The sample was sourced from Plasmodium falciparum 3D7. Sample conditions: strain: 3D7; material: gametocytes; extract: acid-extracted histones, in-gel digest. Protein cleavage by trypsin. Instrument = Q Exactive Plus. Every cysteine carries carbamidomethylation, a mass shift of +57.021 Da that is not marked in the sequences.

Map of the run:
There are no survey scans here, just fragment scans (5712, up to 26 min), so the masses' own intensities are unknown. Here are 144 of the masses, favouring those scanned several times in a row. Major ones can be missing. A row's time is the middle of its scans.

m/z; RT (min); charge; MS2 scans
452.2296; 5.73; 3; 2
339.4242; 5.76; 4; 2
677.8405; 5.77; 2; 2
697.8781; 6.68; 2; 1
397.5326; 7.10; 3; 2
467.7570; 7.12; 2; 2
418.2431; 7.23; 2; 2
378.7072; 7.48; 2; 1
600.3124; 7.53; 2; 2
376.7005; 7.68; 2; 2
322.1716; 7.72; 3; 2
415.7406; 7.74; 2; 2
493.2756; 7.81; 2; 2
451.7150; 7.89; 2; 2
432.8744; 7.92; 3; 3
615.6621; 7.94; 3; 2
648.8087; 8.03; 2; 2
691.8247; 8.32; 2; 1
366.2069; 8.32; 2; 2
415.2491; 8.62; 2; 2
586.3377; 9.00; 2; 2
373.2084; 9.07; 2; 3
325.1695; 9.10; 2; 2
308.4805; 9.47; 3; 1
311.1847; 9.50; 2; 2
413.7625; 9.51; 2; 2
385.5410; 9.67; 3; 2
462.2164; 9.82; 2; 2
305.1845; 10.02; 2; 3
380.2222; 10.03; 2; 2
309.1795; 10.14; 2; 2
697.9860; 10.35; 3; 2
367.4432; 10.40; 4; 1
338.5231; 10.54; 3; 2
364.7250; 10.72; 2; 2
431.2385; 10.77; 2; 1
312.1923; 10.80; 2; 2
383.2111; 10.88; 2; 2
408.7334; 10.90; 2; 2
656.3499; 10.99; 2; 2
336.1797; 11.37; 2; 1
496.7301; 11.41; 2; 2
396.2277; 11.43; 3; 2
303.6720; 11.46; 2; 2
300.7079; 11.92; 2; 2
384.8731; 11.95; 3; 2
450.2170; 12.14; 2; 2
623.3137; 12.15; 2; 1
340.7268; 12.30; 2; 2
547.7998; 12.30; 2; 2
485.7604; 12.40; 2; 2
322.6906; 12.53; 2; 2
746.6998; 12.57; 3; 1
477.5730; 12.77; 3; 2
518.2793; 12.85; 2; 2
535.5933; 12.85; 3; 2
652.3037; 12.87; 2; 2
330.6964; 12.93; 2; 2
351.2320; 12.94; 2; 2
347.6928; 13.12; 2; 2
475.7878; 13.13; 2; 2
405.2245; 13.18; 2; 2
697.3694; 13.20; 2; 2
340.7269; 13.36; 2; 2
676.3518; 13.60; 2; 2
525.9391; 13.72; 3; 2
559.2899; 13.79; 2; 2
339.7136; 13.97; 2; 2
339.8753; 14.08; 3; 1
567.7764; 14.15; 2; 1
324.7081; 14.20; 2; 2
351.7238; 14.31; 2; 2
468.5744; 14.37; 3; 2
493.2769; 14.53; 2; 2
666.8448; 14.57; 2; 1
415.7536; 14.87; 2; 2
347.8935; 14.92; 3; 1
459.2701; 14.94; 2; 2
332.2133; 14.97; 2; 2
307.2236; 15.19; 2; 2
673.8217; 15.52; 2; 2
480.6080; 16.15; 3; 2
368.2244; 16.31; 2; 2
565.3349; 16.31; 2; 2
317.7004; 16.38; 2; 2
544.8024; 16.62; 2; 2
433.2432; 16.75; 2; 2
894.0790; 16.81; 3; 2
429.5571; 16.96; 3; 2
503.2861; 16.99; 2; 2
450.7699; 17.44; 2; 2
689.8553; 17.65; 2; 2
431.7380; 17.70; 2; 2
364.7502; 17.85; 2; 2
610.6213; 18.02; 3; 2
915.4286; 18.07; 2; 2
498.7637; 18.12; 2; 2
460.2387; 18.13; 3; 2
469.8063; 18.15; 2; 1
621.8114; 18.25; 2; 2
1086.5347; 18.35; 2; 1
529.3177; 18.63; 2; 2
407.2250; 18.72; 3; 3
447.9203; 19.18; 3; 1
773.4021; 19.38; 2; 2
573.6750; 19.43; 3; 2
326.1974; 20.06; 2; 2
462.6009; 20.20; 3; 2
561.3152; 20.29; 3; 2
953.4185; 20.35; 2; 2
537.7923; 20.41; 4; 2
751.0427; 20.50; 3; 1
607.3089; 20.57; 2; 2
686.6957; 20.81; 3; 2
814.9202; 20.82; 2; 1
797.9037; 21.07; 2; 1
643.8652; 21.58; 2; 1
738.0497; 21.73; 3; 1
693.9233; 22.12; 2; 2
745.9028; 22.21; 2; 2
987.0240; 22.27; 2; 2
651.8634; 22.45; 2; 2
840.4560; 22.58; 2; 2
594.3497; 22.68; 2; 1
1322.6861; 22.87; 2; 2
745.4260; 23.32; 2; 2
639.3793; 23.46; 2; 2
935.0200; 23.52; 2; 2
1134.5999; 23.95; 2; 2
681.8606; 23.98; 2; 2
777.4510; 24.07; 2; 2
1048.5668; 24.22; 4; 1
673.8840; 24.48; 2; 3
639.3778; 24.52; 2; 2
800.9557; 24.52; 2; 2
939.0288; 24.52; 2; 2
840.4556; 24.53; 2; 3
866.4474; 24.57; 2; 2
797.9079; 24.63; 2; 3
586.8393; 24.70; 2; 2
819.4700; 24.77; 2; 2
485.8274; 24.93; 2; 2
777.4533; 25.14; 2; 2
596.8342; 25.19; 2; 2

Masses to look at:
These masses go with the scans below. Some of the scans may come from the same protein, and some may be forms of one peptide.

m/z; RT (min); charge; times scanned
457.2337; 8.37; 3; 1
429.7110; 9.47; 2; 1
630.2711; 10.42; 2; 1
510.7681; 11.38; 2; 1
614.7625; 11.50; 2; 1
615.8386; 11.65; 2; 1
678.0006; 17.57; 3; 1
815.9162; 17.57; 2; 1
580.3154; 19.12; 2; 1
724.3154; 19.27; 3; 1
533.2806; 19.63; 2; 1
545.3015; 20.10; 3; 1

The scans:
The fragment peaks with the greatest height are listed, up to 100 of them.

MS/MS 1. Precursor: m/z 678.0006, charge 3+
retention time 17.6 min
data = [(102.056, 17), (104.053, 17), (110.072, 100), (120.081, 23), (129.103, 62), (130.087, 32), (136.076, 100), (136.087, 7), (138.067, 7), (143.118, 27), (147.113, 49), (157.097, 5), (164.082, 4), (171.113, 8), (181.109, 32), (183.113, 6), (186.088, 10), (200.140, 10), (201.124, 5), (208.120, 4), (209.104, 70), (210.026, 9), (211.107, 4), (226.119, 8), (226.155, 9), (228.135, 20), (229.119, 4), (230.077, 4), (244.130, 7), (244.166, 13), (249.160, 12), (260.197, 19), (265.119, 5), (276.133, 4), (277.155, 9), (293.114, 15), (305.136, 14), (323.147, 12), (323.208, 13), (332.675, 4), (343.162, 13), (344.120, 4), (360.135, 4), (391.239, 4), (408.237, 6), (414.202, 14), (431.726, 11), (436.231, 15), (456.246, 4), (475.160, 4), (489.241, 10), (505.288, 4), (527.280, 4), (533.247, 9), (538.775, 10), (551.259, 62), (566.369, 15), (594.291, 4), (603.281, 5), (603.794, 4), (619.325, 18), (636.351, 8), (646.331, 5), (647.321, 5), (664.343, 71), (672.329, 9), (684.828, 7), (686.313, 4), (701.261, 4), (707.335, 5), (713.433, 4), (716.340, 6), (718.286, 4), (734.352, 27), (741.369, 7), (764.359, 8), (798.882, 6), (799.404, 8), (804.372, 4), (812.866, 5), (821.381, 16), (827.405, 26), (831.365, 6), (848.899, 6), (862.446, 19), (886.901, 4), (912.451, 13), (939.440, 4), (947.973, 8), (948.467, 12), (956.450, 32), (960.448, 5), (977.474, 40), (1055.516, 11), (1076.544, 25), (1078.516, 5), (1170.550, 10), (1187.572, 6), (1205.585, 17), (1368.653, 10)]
Ranking:
- HANIDIYEVDKDNNMIK - 0.99
From: LCCL domain-containing protein (PF3D7_1475500, Q8IK83)
Assigned peaks:
mz,ion
136.08,imm(Y)
110.07,imm(H)
664.34,b6
209.10,b2
551.26,b5
129.10,y1-H2O
147.11,y1
977.47,y8
181.11,a2
956.45,b8
130.09,y1-NH3
734.35,y6
827.41,b7
1076.54,y9
228.14,internal NI
862.45,y7
260.20,y2
619.33,y5
102.06,imm(E)
1205.59,y10
104.05,imm(M)
821.38,b14 2+
293.11,internal YE
436.23,b4
305.14,b3-H2O
414.20,internal ANID
343.16,internal NID
912.45,y15 2+
948.47,y16 2+ isotope
323.15,b3
249.16,internal IY-CO
1055.52,b9
431.73,y7 2+
1368.65,y11
186.09,internal AN
200.14,internal NI-CO
538.78,y9 2+
489.24,y8 2+
1170.55,b10
277.16,internal IY
672.33,precursor-NH3 3+
533.25,b5-H2O
947.97,y16 2+
636.35,a6
764.36,b13 2+
244.13,internal DK
741.37,y12 2+
684.83,y11 2+
716.34,y6-H2O
408.24,a4
798.88,y13 2+
1187.57,y10-H2O
812.87,b14-NH3 2+
201.12,internal ID-CO
707.34,b12 2+
960.45,y8-NH3
646.33,b6-H2O
647.32,b6-NH3
265.12,internal YE-CO
360.14,internal NNM
594.29,y10-H2O 2+
475.16,internal DNNM
886.90,b15 2+
456.25,internal NIDI
332.68,b6 2+
230.08,internal DN
276.13,b5 2+
229.12,internal ID
344.12,internal DNN
391.24,y3

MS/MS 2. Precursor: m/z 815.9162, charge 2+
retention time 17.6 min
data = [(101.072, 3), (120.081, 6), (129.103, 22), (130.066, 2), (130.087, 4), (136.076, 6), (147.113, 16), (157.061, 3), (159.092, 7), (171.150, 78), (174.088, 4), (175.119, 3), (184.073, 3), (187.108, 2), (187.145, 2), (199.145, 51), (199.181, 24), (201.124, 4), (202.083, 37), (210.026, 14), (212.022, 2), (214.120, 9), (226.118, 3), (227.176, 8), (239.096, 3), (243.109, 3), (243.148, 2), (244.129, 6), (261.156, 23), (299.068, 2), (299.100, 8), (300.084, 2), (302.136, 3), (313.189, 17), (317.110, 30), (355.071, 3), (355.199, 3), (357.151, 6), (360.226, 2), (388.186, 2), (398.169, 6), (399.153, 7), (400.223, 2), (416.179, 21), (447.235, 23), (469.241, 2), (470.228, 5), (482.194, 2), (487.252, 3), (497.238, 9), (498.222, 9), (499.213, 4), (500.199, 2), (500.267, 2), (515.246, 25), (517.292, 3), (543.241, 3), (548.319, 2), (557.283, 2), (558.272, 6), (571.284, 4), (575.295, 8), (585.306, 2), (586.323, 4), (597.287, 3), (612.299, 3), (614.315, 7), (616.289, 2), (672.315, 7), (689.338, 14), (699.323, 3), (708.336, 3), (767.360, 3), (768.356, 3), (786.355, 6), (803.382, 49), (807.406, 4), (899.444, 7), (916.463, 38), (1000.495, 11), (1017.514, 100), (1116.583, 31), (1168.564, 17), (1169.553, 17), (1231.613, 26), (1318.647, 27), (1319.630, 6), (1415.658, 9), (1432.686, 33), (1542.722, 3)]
Ranking:
- VVNSDVTLNNQWNK - 0.99
From: LCCL domain-containing protein (PF3D7_1475500, Q8IK83)
Assigned peaks:
mz,ion
1017.51,y8
171.15,a2
199.15,b2
803.38,y6
916.46,y7
202.08,internal NS
1432.69,y12
1116.58,y9
317.11,internal NSD
1318.65,y11
1231.61,y10
515.25,b5
447.24,y3
261.16,y2
129.10,y1-H2O
416.18,internal VNSD
313.19,b3
147.11,y1
689.34,y5
1000.50,y8-NH3
497.24,b5-H2O
214.12,internal VN
498.22,b5-NH3
1415.66,y12-NH3
299.10,internal NSD-H2O
575.30,y4
614.32,b6
672.32,y5-NH3
159.09,imm(W)
899.44,y7-NH3
558.27,y4-NH3
786.36,y6-NH3
357.15,internal NNQ
244.13,y2-NH3
807.41,precursor-NH3 2+
201.12,internal VT
130.09,y1-NH3
174.09,internal NS-CO
586.32,a6
597.29,b6-NH3
243.11,internal NQ
708.34,y12-NH3 2+
184.07,internal NS-H2O
101.07,imm(Q)
487.25,a5
302.14,internal SDV
557.28,y4-H2O
400.22,b4

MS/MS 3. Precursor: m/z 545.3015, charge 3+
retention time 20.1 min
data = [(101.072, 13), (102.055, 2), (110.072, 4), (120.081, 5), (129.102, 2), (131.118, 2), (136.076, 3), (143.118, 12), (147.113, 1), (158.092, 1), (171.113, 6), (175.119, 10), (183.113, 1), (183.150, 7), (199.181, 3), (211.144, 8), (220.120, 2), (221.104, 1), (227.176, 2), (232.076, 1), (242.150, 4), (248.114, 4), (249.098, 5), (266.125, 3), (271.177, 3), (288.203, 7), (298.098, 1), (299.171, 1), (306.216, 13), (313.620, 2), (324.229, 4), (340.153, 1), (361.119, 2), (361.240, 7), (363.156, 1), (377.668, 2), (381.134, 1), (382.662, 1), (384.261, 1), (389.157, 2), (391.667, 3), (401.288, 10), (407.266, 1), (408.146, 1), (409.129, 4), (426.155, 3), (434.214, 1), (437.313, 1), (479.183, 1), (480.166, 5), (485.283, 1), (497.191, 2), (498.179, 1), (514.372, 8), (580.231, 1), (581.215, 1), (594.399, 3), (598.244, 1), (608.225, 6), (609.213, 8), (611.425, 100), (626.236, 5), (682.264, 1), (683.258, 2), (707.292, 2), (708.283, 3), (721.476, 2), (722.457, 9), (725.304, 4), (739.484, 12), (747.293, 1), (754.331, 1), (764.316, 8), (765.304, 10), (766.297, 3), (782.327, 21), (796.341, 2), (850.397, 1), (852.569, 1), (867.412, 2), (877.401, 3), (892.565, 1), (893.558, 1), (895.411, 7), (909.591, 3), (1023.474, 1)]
Ranking:
- QHCAEVGLQPLILR - 0.99
From: LCCL domain-containing protein (PF3D7_1475500, Q8IK83)
Assigned peaks:
mz,ion
611.43,y5
782.33,b7
306.22,y5 2+
101.07,a1
143.12,internal GL-CO
739.48,y6
175.12,y1
401.29,y3
765.30,b7-NH3
722.46,y6-NH3
514.37,y4
211.14,internal PL
764.32,b7-H2O
609.21,b5-NH3
895.41,b8
183.15,internal PL-CO
288.20,y2
608.23,b5-H2O
171.11,internal GL
626.24,b5
249.10,b4 2+
480.17,b4-NH3
409.13,b3-NH3
324.23,internal PLI
725.30,b6
110.07,imm(H)
248.11,b2-H2O
242.15,internal LQ
391.67,b7 2+
266.13,b2
594.40,y5-NH3
199.18,internal LI-CO
426.16,b3
708.28,b6-NH3
271.18,y2-NH3
909.59,y8
877.40,b8-H2O
707.29,b6-H2O
497.19,b4
227.18,internal LI
102.06,imm(E)
361.12,internal CAE
867.41,a8
313.62,b5 2+
479.18,b4-H2O
892.57,y8-NH3
498.18,internal HCAE
299.17,internal GLQ
1023.47,b9
437.31,internal PLIL
384.26,y3-NH3
408.15,b3-H2O
852.57,y7
158.09,y1-NH3
754.33,a7
598.24,a5
298.10,internal HC
382.66,b7-H2O 2+
363.16,b6 2+
232.08,internal CA

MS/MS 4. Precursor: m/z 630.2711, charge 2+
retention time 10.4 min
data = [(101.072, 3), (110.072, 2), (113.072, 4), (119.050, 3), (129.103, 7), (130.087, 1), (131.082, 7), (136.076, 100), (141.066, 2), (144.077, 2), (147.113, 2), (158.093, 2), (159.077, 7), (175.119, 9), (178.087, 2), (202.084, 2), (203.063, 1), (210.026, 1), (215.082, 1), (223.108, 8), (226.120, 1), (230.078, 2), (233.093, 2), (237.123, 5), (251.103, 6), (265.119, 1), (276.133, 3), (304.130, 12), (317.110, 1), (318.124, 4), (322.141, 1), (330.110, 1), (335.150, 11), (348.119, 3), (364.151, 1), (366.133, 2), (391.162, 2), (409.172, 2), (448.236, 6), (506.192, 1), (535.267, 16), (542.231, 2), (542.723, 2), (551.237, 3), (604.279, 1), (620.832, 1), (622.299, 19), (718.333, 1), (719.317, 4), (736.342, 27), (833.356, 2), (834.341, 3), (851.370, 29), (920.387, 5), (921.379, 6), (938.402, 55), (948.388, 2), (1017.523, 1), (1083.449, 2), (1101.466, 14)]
Ranking:
- GTYSDNSSICR - 0.99
From: LCCL domain-containing protein (PF3D7_1475500, Q8IK83)
Assigned peaks:
mz,ion
136.08,imm(Y)
938.40,y8
851.37,y7
736.34,y6
622.30,y5
535.27,y4
1101.47,y9
304.13,b3-H2O
335.15,y2
175.12,y1
223.11,internal YS-CO
159.08,b2
131.08,a2
448.24,y3
251.10,internal YS
921.38,y8-NH3
920.39,y8-H2O
237.12,internal TY-CO
318.12,y2-NH3
719.32,y6-NH3
834.34,y7-NH3
348.12,internal YSD-H2O
551.24,y9 2+
141.07,b2-H2O
409.17,b4
1083.45,y9-H2O
542.23,y9-H2O 2+
542.72,y9-NH3 2+
202.08,internal NS
391.16,b4-H2O
233.09,internal YS-H2O
366.13,internal YSD
158.09,y1-NH3
833.36,y7-H2O
230.08,internal DN
506.19,b5-H2O
265.12,internal TY
322.14,b3
718.33,y6-H2O
317.11,internal SDN

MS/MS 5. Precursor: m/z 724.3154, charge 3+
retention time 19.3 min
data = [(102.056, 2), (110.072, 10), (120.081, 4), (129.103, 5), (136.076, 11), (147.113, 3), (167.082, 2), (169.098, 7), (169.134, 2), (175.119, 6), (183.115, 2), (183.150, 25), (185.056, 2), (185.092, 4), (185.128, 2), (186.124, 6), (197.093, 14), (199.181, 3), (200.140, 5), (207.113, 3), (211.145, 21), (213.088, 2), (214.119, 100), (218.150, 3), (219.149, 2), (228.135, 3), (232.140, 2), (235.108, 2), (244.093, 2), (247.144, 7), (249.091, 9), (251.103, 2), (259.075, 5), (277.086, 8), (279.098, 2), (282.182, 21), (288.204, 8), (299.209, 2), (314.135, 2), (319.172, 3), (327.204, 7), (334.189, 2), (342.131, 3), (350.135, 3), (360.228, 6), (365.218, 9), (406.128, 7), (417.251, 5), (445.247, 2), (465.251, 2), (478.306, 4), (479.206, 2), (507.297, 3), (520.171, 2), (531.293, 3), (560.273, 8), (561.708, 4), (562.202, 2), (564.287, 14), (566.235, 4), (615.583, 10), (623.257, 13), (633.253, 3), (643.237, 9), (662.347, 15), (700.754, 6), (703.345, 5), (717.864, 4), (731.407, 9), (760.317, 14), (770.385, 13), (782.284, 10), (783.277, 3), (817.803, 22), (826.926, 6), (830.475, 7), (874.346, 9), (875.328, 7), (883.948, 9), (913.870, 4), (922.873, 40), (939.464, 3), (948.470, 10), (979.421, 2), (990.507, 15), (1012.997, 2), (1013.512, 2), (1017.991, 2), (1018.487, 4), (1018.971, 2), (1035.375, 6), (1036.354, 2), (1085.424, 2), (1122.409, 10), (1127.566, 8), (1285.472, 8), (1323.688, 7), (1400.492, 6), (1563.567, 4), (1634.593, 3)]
Ranking:
- VNIPLAYDYSCDHGSCSGR - 0.99
From: LCCL domain-containing protein (PF3D7_1475500, Q8IK83)
Assigned peaks:
mz,ion
214.12,b2
922.87,y16 2+
183.15,internal IP-CO
817.80,y14 2+
211.15,internal IP
282.18,internal PLA
760.32,y7
197.09,b2-NH3
623.26,y6
136.08,imm(Y)
1122.41,y10
110.07,imm(H)
782.28,y13 2+
615.58,y16 3+
874.35,y15 2+
643.24,y11 2+
560.27,internal PLAYD
1285.47,y11
327.20,b3
700.75,y12 2+
175.12,y1
1400.49,y12
186.12,a2
1035.38,y9
200.14,internal NI-CO
1563.57,y13
566.24,y5
913.87,y16-H2O 2+
561.71,y10 2+
350.14,internal AYD
207.11,internal AY-CO
228.14,internal NI
319.17,y3
1634.59,y14
251.10,internal YS
479.21,y4
445.25,internal PLAY
299.21,a3
979.42,y17 2+
235.11,internal AY
279.10,internal YD
232.14,y2
185.13,internal LA

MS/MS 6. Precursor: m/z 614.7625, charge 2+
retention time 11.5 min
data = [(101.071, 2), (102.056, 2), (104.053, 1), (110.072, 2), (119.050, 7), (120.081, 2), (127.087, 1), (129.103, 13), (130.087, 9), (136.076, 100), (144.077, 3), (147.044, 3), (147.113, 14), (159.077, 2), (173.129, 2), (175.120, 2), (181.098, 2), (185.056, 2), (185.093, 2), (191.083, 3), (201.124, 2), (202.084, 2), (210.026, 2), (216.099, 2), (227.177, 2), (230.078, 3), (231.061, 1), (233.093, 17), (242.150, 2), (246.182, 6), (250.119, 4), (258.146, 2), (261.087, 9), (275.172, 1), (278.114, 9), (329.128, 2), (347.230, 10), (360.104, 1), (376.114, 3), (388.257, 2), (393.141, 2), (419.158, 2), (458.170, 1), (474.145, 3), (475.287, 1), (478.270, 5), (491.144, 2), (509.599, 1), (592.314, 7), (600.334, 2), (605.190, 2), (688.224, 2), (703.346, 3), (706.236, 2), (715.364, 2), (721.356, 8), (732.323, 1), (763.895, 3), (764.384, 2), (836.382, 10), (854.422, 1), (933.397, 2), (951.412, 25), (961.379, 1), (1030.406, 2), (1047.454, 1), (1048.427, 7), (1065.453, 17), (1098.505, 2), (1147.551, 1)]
Ranking:
- YNDDENMTVK - 0.99
From: LCCL domain-containing protein (PF3D7_1475500, Q8IK83)
Assigned peaks:
mz,ion
136.08,imm(Y)
951.41,y8
1065.45,y9
147.11,y1
129.10,y1-H2O
836.38,y7
347.23,y3
130.09,y1-NH3
261.09,b2-NH3
278.11,b2
721.36,y6
1048.43,y9-NH3
592.31,y5
246.18,y2
478.27,y4
250.12,a2
474.15,internal NDDE
376.11,b3-NH3
703.35,y6-H2O
230.08,internal ND
393.14,b3
491.14,b4-NH3
173.13,internal TV-CO
102.06,imm(E)
933.40,y8-H2O
202.08,internal ND-CO
201.12,internal TV
104.05,imm(M)
360.10,internal DDE
231.06,internal DD

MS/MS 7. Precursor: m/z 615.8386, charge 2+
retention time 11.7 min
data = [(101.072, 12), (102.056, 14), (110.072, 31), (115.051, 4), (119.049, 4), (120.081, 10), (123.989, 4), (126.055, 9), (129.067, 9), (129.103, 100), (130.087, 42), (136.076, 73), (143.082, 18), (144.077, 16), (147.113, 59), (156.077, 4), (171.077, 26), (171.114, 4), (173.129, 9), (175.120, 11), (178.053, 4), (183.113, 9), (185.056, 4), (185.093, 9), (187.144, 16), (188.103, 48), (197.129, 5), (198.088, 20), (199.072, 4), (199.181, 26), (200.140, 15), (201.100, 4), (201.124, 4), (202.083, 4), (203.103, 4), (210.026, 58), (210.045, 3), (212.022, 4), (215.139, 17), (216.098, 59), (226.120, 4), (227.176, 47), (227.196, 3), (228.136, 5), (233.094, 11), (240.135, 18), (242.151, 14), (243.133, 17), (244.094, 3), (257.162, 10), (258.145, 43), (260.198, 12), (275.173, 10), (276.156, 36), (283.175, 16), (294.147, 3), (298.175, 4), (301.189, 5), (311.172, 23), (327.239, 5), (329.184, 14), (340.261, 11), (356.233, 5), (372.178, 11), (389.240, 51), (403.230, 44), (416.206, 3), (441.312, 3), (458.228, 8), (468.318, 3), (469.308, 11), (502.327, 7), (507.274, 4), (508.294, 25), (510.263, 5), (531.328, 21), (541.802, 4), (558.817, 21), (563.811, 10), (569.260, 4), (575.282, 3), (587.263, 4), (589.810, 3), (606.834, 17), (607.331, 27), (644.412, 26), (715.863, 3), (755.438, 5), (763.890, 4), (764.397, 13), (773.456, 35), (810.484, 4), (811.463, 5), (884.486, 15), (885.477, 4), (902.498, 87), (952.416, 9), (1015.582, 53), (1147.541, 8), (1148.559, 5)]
Ranking:
- NTLEELKGAQK - 0.99
From: LCCL domain-containing protein (PF3D7_1475500, Q8IK83)
Assigned peaks:
mz,ion
129.10,y1-H2O
902.50,y8
216.10,b2
147.11,y1
1015.58,y9
188.10,a2
403.23,y4
258.15,y2-NH3
130.09,y1-NH3
773.46,y7
607.33,precursor-NH3 2+
644.41,y6
508.29,y9 2+
311.17,b3-H2O
531.33,y5
558.82,y10 2+
198.09,b2-H2O
243.13,internal LE
215.14,internal TL
606.83,precursor-H2O 2+
187.14,internal TL-CO
884.49,y8-H2O
102.06,imm(E)
329.18,b3
101.07,imm(Q)
372.18,internal LEE
275.17,y2
257.16,y2-H2O
129.07,internal GA
458.23,b4
301.19,a3
755.44,y7-H2O
197.13,internal TL-H2O
587.26,b5
569.26,b5-H2O
885.48,b8
199.07,b2-NH3

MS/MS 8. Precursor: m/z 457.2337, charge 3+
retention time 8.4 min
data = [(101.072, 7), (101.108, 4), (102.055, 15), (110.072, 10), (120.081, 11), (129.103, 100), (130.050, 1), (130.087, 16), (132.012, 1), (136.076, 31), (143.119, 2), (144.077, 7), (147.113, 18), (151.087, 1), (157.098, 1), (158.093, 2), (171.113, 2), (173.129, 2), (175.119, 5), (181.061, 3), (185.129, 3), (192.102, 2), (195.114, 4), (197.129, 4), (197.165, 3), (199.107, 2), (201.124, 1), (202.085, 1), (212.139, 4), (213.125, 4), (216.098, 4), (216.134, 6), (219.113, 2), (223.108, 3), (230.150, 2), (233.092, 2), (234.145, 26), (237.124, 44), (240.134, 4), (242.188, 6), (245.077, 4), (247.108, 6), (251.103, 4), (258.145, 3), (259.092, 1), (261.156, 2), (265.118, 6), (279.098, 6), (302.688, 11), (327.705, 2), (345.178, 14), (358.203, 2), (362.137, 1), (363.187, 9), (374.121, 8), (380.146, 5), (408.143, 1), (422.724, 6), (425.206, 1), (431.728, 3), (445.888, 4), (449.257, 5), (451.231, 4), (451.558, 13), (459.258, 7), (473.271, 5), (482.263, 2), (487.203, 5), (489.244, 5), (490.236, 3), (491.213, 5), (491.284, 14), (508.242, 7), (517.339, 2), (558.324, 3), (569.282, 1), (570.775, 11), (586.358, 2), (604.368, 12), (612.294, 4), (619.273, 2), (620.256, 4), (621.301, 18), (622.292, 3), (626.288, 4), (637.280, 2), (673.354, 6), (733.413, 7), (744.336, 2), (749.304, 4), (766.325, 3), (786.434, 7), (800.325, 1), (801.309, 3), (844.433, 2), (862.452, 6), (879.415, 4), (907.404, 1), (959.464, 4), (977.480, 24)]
Ranking:
- KTYDEELKESK - 0.99
From: LCCL domain-containing protein (PF3D7_1475500, Q8IK83)
Assigned peaks:
mz,ion
129.10,y1-H2O
237.12,internal TY-CO
136.08,imm(Y)
234.15,y2
977.48,y8
147.11,y1
621.30,y10 2+
130.09,y1-NH3
102.06,imm(E)
345.18,y3-H2O
491.28,y4
451.56,precursor-NH3 3+
604.37,y5
570.78,y9 2+
302.69,y5 2+
363.19,y3
374.12,internal DEE
733.41,y6
508.24,b4
265.12,internal TY
862.45,y7
247.11,internal TY-H2O
242.19,internal LK
279.10,internal YD
216.13,y2-H2O
422.72,y7-H2O 2+
491.21,b4-NH3
489.24,y8 2+
380.15,internal TYD
473.27,y4-H2O
487.20,internal DEEL
245.08,internal DE
101.11,a1
240.13,internal KE-H2O
749.30,b6-NH3
251.10,internal YD-CO
959.46,y8-H2O
620.26,b5-NH3
612.29,b10 2+
213.13,b2-NH3
879.42,b7
451.23,precursor-H2O 3+
212.14,b2-H2O
766.33,b6
431.73,y7 2+
258.15,internal KE
490.24,b4-H2O
637.28,b5
586.36,y5-H2O
358.20,y6-H2O 2+
230.15,b2
619.27,b5-H2O
259.09,internal EE
408.14,internal YDE
362.14,internal TYD-H2O

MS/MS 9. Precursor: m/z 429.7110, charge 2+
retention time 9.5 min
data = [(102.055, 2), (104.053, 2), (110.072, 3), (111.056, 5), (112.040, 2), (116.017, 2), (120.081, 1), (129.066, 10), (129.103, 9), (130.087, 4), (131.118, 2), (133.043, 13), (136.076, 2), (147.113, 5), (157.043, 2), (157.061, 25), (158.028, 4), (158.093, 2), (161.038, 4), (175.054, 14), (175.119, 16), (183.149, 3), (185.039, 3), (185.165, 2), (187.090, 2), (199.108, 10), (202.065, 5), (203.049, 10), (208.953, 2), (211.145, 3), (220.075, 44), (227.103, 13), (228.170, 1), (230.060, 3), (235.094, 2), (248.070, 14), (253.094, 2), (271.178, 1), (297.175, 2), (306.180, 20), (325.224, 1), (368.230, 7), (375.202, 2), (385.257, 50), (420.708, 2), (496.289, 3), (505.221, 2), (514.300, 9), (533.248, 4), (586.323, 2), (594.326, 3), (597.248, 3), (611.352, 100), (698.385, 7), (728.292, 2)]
Ranking:
- CSPEPLR - 0.99
From: LCCL domain-containing protein (PF3D7_1475500, Q8IK83)
Assigned peaks:
mz,ion
611.35,y5
385.26,y3
220.08,a2
306.18,y5 2+
175.12,y1
248.07,b2
227.10,internal PE
133.04,a1
199.11,internal PE-CO
514.30,y4
368.23,y3-NH3
698.39,y6
594.33,y5-NH3
183.15,internal PL-CO
230.06,b2-H2O
496.29,y4-H2O
211.15,internal PL
297.18,y5-H2O 2+
158.09,y1-NH3
102.06,imm(E)
420.71,precursor-H2O 2+
271.18,y2-NH3

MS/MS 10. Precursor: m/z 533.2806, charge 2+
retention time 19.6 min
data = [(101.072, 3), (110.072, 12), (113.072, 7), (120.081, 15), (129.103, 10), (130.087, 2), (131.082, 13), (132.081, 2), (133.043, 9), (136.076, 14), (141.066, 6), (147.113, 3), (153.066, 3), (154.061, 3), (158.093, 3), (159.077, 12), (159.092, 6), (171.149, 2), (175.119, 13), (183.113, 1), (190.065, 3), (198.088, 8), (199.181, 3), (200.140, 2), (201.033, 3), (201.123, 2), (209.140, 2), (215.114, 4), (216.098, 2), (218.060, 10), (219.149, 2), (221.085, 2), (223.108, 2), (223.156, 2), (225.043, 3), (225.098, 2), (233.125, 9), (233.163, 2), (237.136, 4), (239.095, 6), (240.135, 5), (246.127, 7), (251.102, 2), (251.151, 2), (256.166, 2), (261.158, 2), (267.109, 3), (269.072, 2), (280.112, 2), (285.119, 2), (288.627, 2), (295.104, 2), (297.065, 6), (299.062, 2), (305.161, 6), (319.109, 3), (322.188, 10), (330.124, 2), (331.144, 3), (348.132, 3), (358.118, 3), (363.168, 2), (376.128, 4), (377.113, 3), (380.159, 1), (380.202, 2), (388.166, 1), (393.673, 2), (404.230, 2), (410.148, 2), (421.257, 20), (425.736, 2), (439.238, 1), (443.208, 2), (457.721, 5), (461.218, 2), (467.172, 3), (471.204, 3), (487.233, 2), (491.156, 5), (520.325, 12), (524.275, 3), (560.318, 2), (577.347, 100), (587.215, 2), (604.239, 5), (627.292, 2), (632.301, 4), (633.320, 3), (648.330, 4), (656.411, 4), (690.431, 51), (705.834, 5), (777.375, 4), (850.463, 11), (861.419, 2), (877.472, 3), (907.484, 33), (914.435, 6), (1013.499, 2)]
Ranking:
- GTGCLGVVFR - 0.99
From: LCCL domain-containing protein (PF3D7_1475500, Q8IK83)
Assigned peaks:
mz,ion
577.35,y5
690.43,y6
907.48,y8
421.26,y3
120.08,imm(F)
175.12,y1
131.08,a2
159.08,b2
520.33,y4
850.46,y7
322.19,y2
218.06,internal GC
133.04,imm(C(cam))
198.09,b3-H2O
141.07,b2-H2O
305.16,y2-NH3
376.13,b4
190.07,internal GC-CO
331.14,internal GCL
358.12,b4-H2O
471.20,b5-H2O
348.13,a4
524.28,precursor-H2O 2+
158.09,y1-NH3
319.11,internal TGC
404.23,y3-NH3
256.17,internal GVV
627.29,b7-H2O
560.32,y5-NH3
216.10,b3
425.74,y7 2+
388.17,internal GCLG

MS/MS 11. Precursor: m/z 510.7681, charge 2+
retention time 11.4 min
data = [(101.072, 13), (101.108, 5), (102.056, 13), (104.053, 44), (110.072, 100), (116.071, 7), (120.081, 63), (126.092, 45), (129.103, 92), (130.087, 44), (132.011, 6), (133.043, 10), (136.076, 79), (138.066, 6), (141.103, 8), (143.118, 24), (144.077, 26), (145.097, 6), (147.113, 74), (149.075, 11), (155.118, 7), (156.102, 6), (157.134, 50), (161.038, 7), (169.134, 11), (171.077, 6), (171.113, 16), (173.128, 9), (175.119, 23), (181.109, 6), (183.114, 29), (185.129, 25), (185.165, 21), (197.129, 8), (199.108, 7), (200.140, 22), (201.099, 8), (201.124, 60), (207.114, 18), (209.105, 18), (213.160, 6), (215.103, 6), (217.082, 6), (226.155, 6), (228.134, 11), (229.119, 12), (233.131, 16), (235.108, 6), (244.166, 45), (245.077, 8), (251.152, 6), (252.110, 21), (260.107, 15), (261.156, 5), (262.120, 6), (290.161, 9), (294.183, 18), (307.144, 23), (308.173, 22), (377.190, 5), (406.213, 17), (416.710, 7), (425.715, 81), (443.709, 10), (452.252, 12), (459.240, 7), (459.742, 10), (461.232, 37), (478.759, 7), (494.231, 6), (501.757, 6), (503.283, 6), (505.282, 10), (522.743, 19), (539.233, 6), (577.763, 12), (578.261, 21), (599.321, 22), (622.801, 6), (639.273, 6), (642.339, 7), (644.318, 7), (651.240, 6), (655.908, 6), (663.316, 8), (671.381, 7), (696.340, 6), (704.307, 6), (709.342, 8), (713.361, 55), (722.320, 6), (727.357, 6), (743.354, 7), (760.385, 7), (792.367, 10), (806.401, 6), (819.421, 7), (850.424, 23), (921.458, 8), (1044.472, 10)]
Ranking:
- VAHNFGTFK - 0.99
From: LCCL domain-containing protein (PF3D7_1475500, Q8IK83)
Assigned peaks:
mz,ion
110.07,imm(H)
129.10,y1-H2O
425.72,y7 2+
147.11,y1
120.08,imm(F)
713.36,y6
130.09,y1-NH3
461.23,y8 2+
143.12,a2
850.42,y7
599.32,y5
308.17,b3
294.18,y2
171.11,b2
452.25,y4
290.16,b3-H2O
921.46,y8
709.34,b7-H2O
416.71,y7-H2O 2+
696.34,y6-NH3
727.36,b7
101.11,imm(K)

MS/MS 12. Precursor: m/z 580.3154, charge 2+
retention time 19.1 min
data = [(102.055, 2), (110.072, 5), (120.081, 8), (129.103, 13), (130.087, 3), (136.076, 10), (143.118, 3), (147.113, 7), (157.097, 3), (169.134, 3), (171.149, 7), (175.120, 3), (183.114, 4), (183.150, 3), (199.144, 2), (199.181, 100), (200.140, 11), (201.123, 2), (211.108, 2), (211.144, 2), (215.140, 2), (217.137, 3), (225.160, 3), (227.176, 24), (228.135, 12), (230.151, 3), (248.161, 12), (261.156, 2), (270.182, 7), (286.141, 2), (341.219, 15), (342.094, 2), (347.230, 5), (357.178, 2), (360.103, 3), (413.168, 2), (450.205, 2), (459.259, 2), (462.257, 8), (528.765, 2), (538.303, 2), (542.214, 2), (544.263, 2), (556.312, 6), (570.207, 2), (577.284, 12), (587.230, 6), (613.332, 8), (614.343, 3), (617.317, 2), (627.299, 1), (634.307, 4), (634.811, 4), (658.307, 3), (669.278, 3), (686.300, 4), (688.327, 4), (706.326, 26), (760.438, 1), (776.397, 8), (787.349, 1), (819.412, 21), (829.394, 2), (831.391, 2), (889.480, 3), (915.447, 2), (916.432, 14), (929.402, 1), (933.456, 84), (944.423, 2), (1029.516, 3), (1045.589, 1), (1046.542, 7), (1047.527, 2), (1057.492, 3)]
Ranking:
- LINLEDDVTK - 0.99
From: LCCL domain-containing protein (PF3D7_1475500, Q8IK83)
Assigned peaks:
mz,ion
199.18,a2
933.46,y8
706.33,y6
227.18,b2
819.41,y7
341.22,b3
916.43,y8-NH3
129.10,y1-H2O
577.28,y5
228.14,internal IN
248.16,y2
200.14,internal IN-CO
462.26,y4
147.11,y1
1046.54,y9
347.23,y3
183.11,internal VT-H2O
360.10,internal EDD
130.09,y1-NH3
1029.52,y9-NH3
230.15,y2-H2O
201.12,internal VT
342.09,internal EDD-H2O
915.45,y8-H2O
357.18,internal NLE
102.06,imm(E)

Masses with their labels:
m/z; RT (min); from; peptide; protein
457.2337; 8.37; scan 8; KTYDEELKESK; LCCL domain-containing protein (Q8IK83)
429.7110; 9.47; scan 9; CSPEPLR; LCCL domain-containing protein (Q8IK83)
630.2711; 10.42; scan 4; GTYSDNSSICR; LCCL domain-containing protein (Q8IK83)
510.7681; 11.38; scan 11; VAHNFGTFK; LCCL domain-containing protein (Q8IK83)
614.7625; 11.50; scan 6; YNDDENMTVK; LCCL domain-containing protein (Q8IK83)
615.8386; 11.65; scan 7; NTLEELKGAQK; LCCL domain-containing protein (Q8IK83)
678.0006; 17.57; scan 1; HANIDIYEVDKDNNMIK; LCCL domain-containing protein (Q8IK83)
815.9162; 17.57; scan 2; VVNSDVTLNNQWNK; LCCL domain-containing protein (Q8IK83)
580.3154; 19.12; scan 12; LINLEDDVTK; LCCL domain-containing protein (Q8IK83)
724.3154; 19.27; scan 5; VNIPLAYDYSCDHGSCSGR; LCCL domain-containing protein (Q8IK83)
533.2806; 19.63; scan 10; GTGCLGVVFR; LCCL domain-containing protein (Q8IK83)
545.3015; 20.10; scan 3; QHCAEVGLQPLILR; LCCL domain-containing protein (Q8IK83)

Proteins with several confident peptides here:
- Scans 1, 2, 3, 4, 5, 6, 7, 8, 9, 10, 11 and 12: 12 peptides of LCCL domain-containing protein (PF3D7_1475500, Q8IK83). These scans cover residues 474-483, 510-520, 584-590, 628-641, 664-682, 796-806, 916-925, 1011-1030, 1108-1117, 1152-1165 and 1172-1188 of its 1620 residues.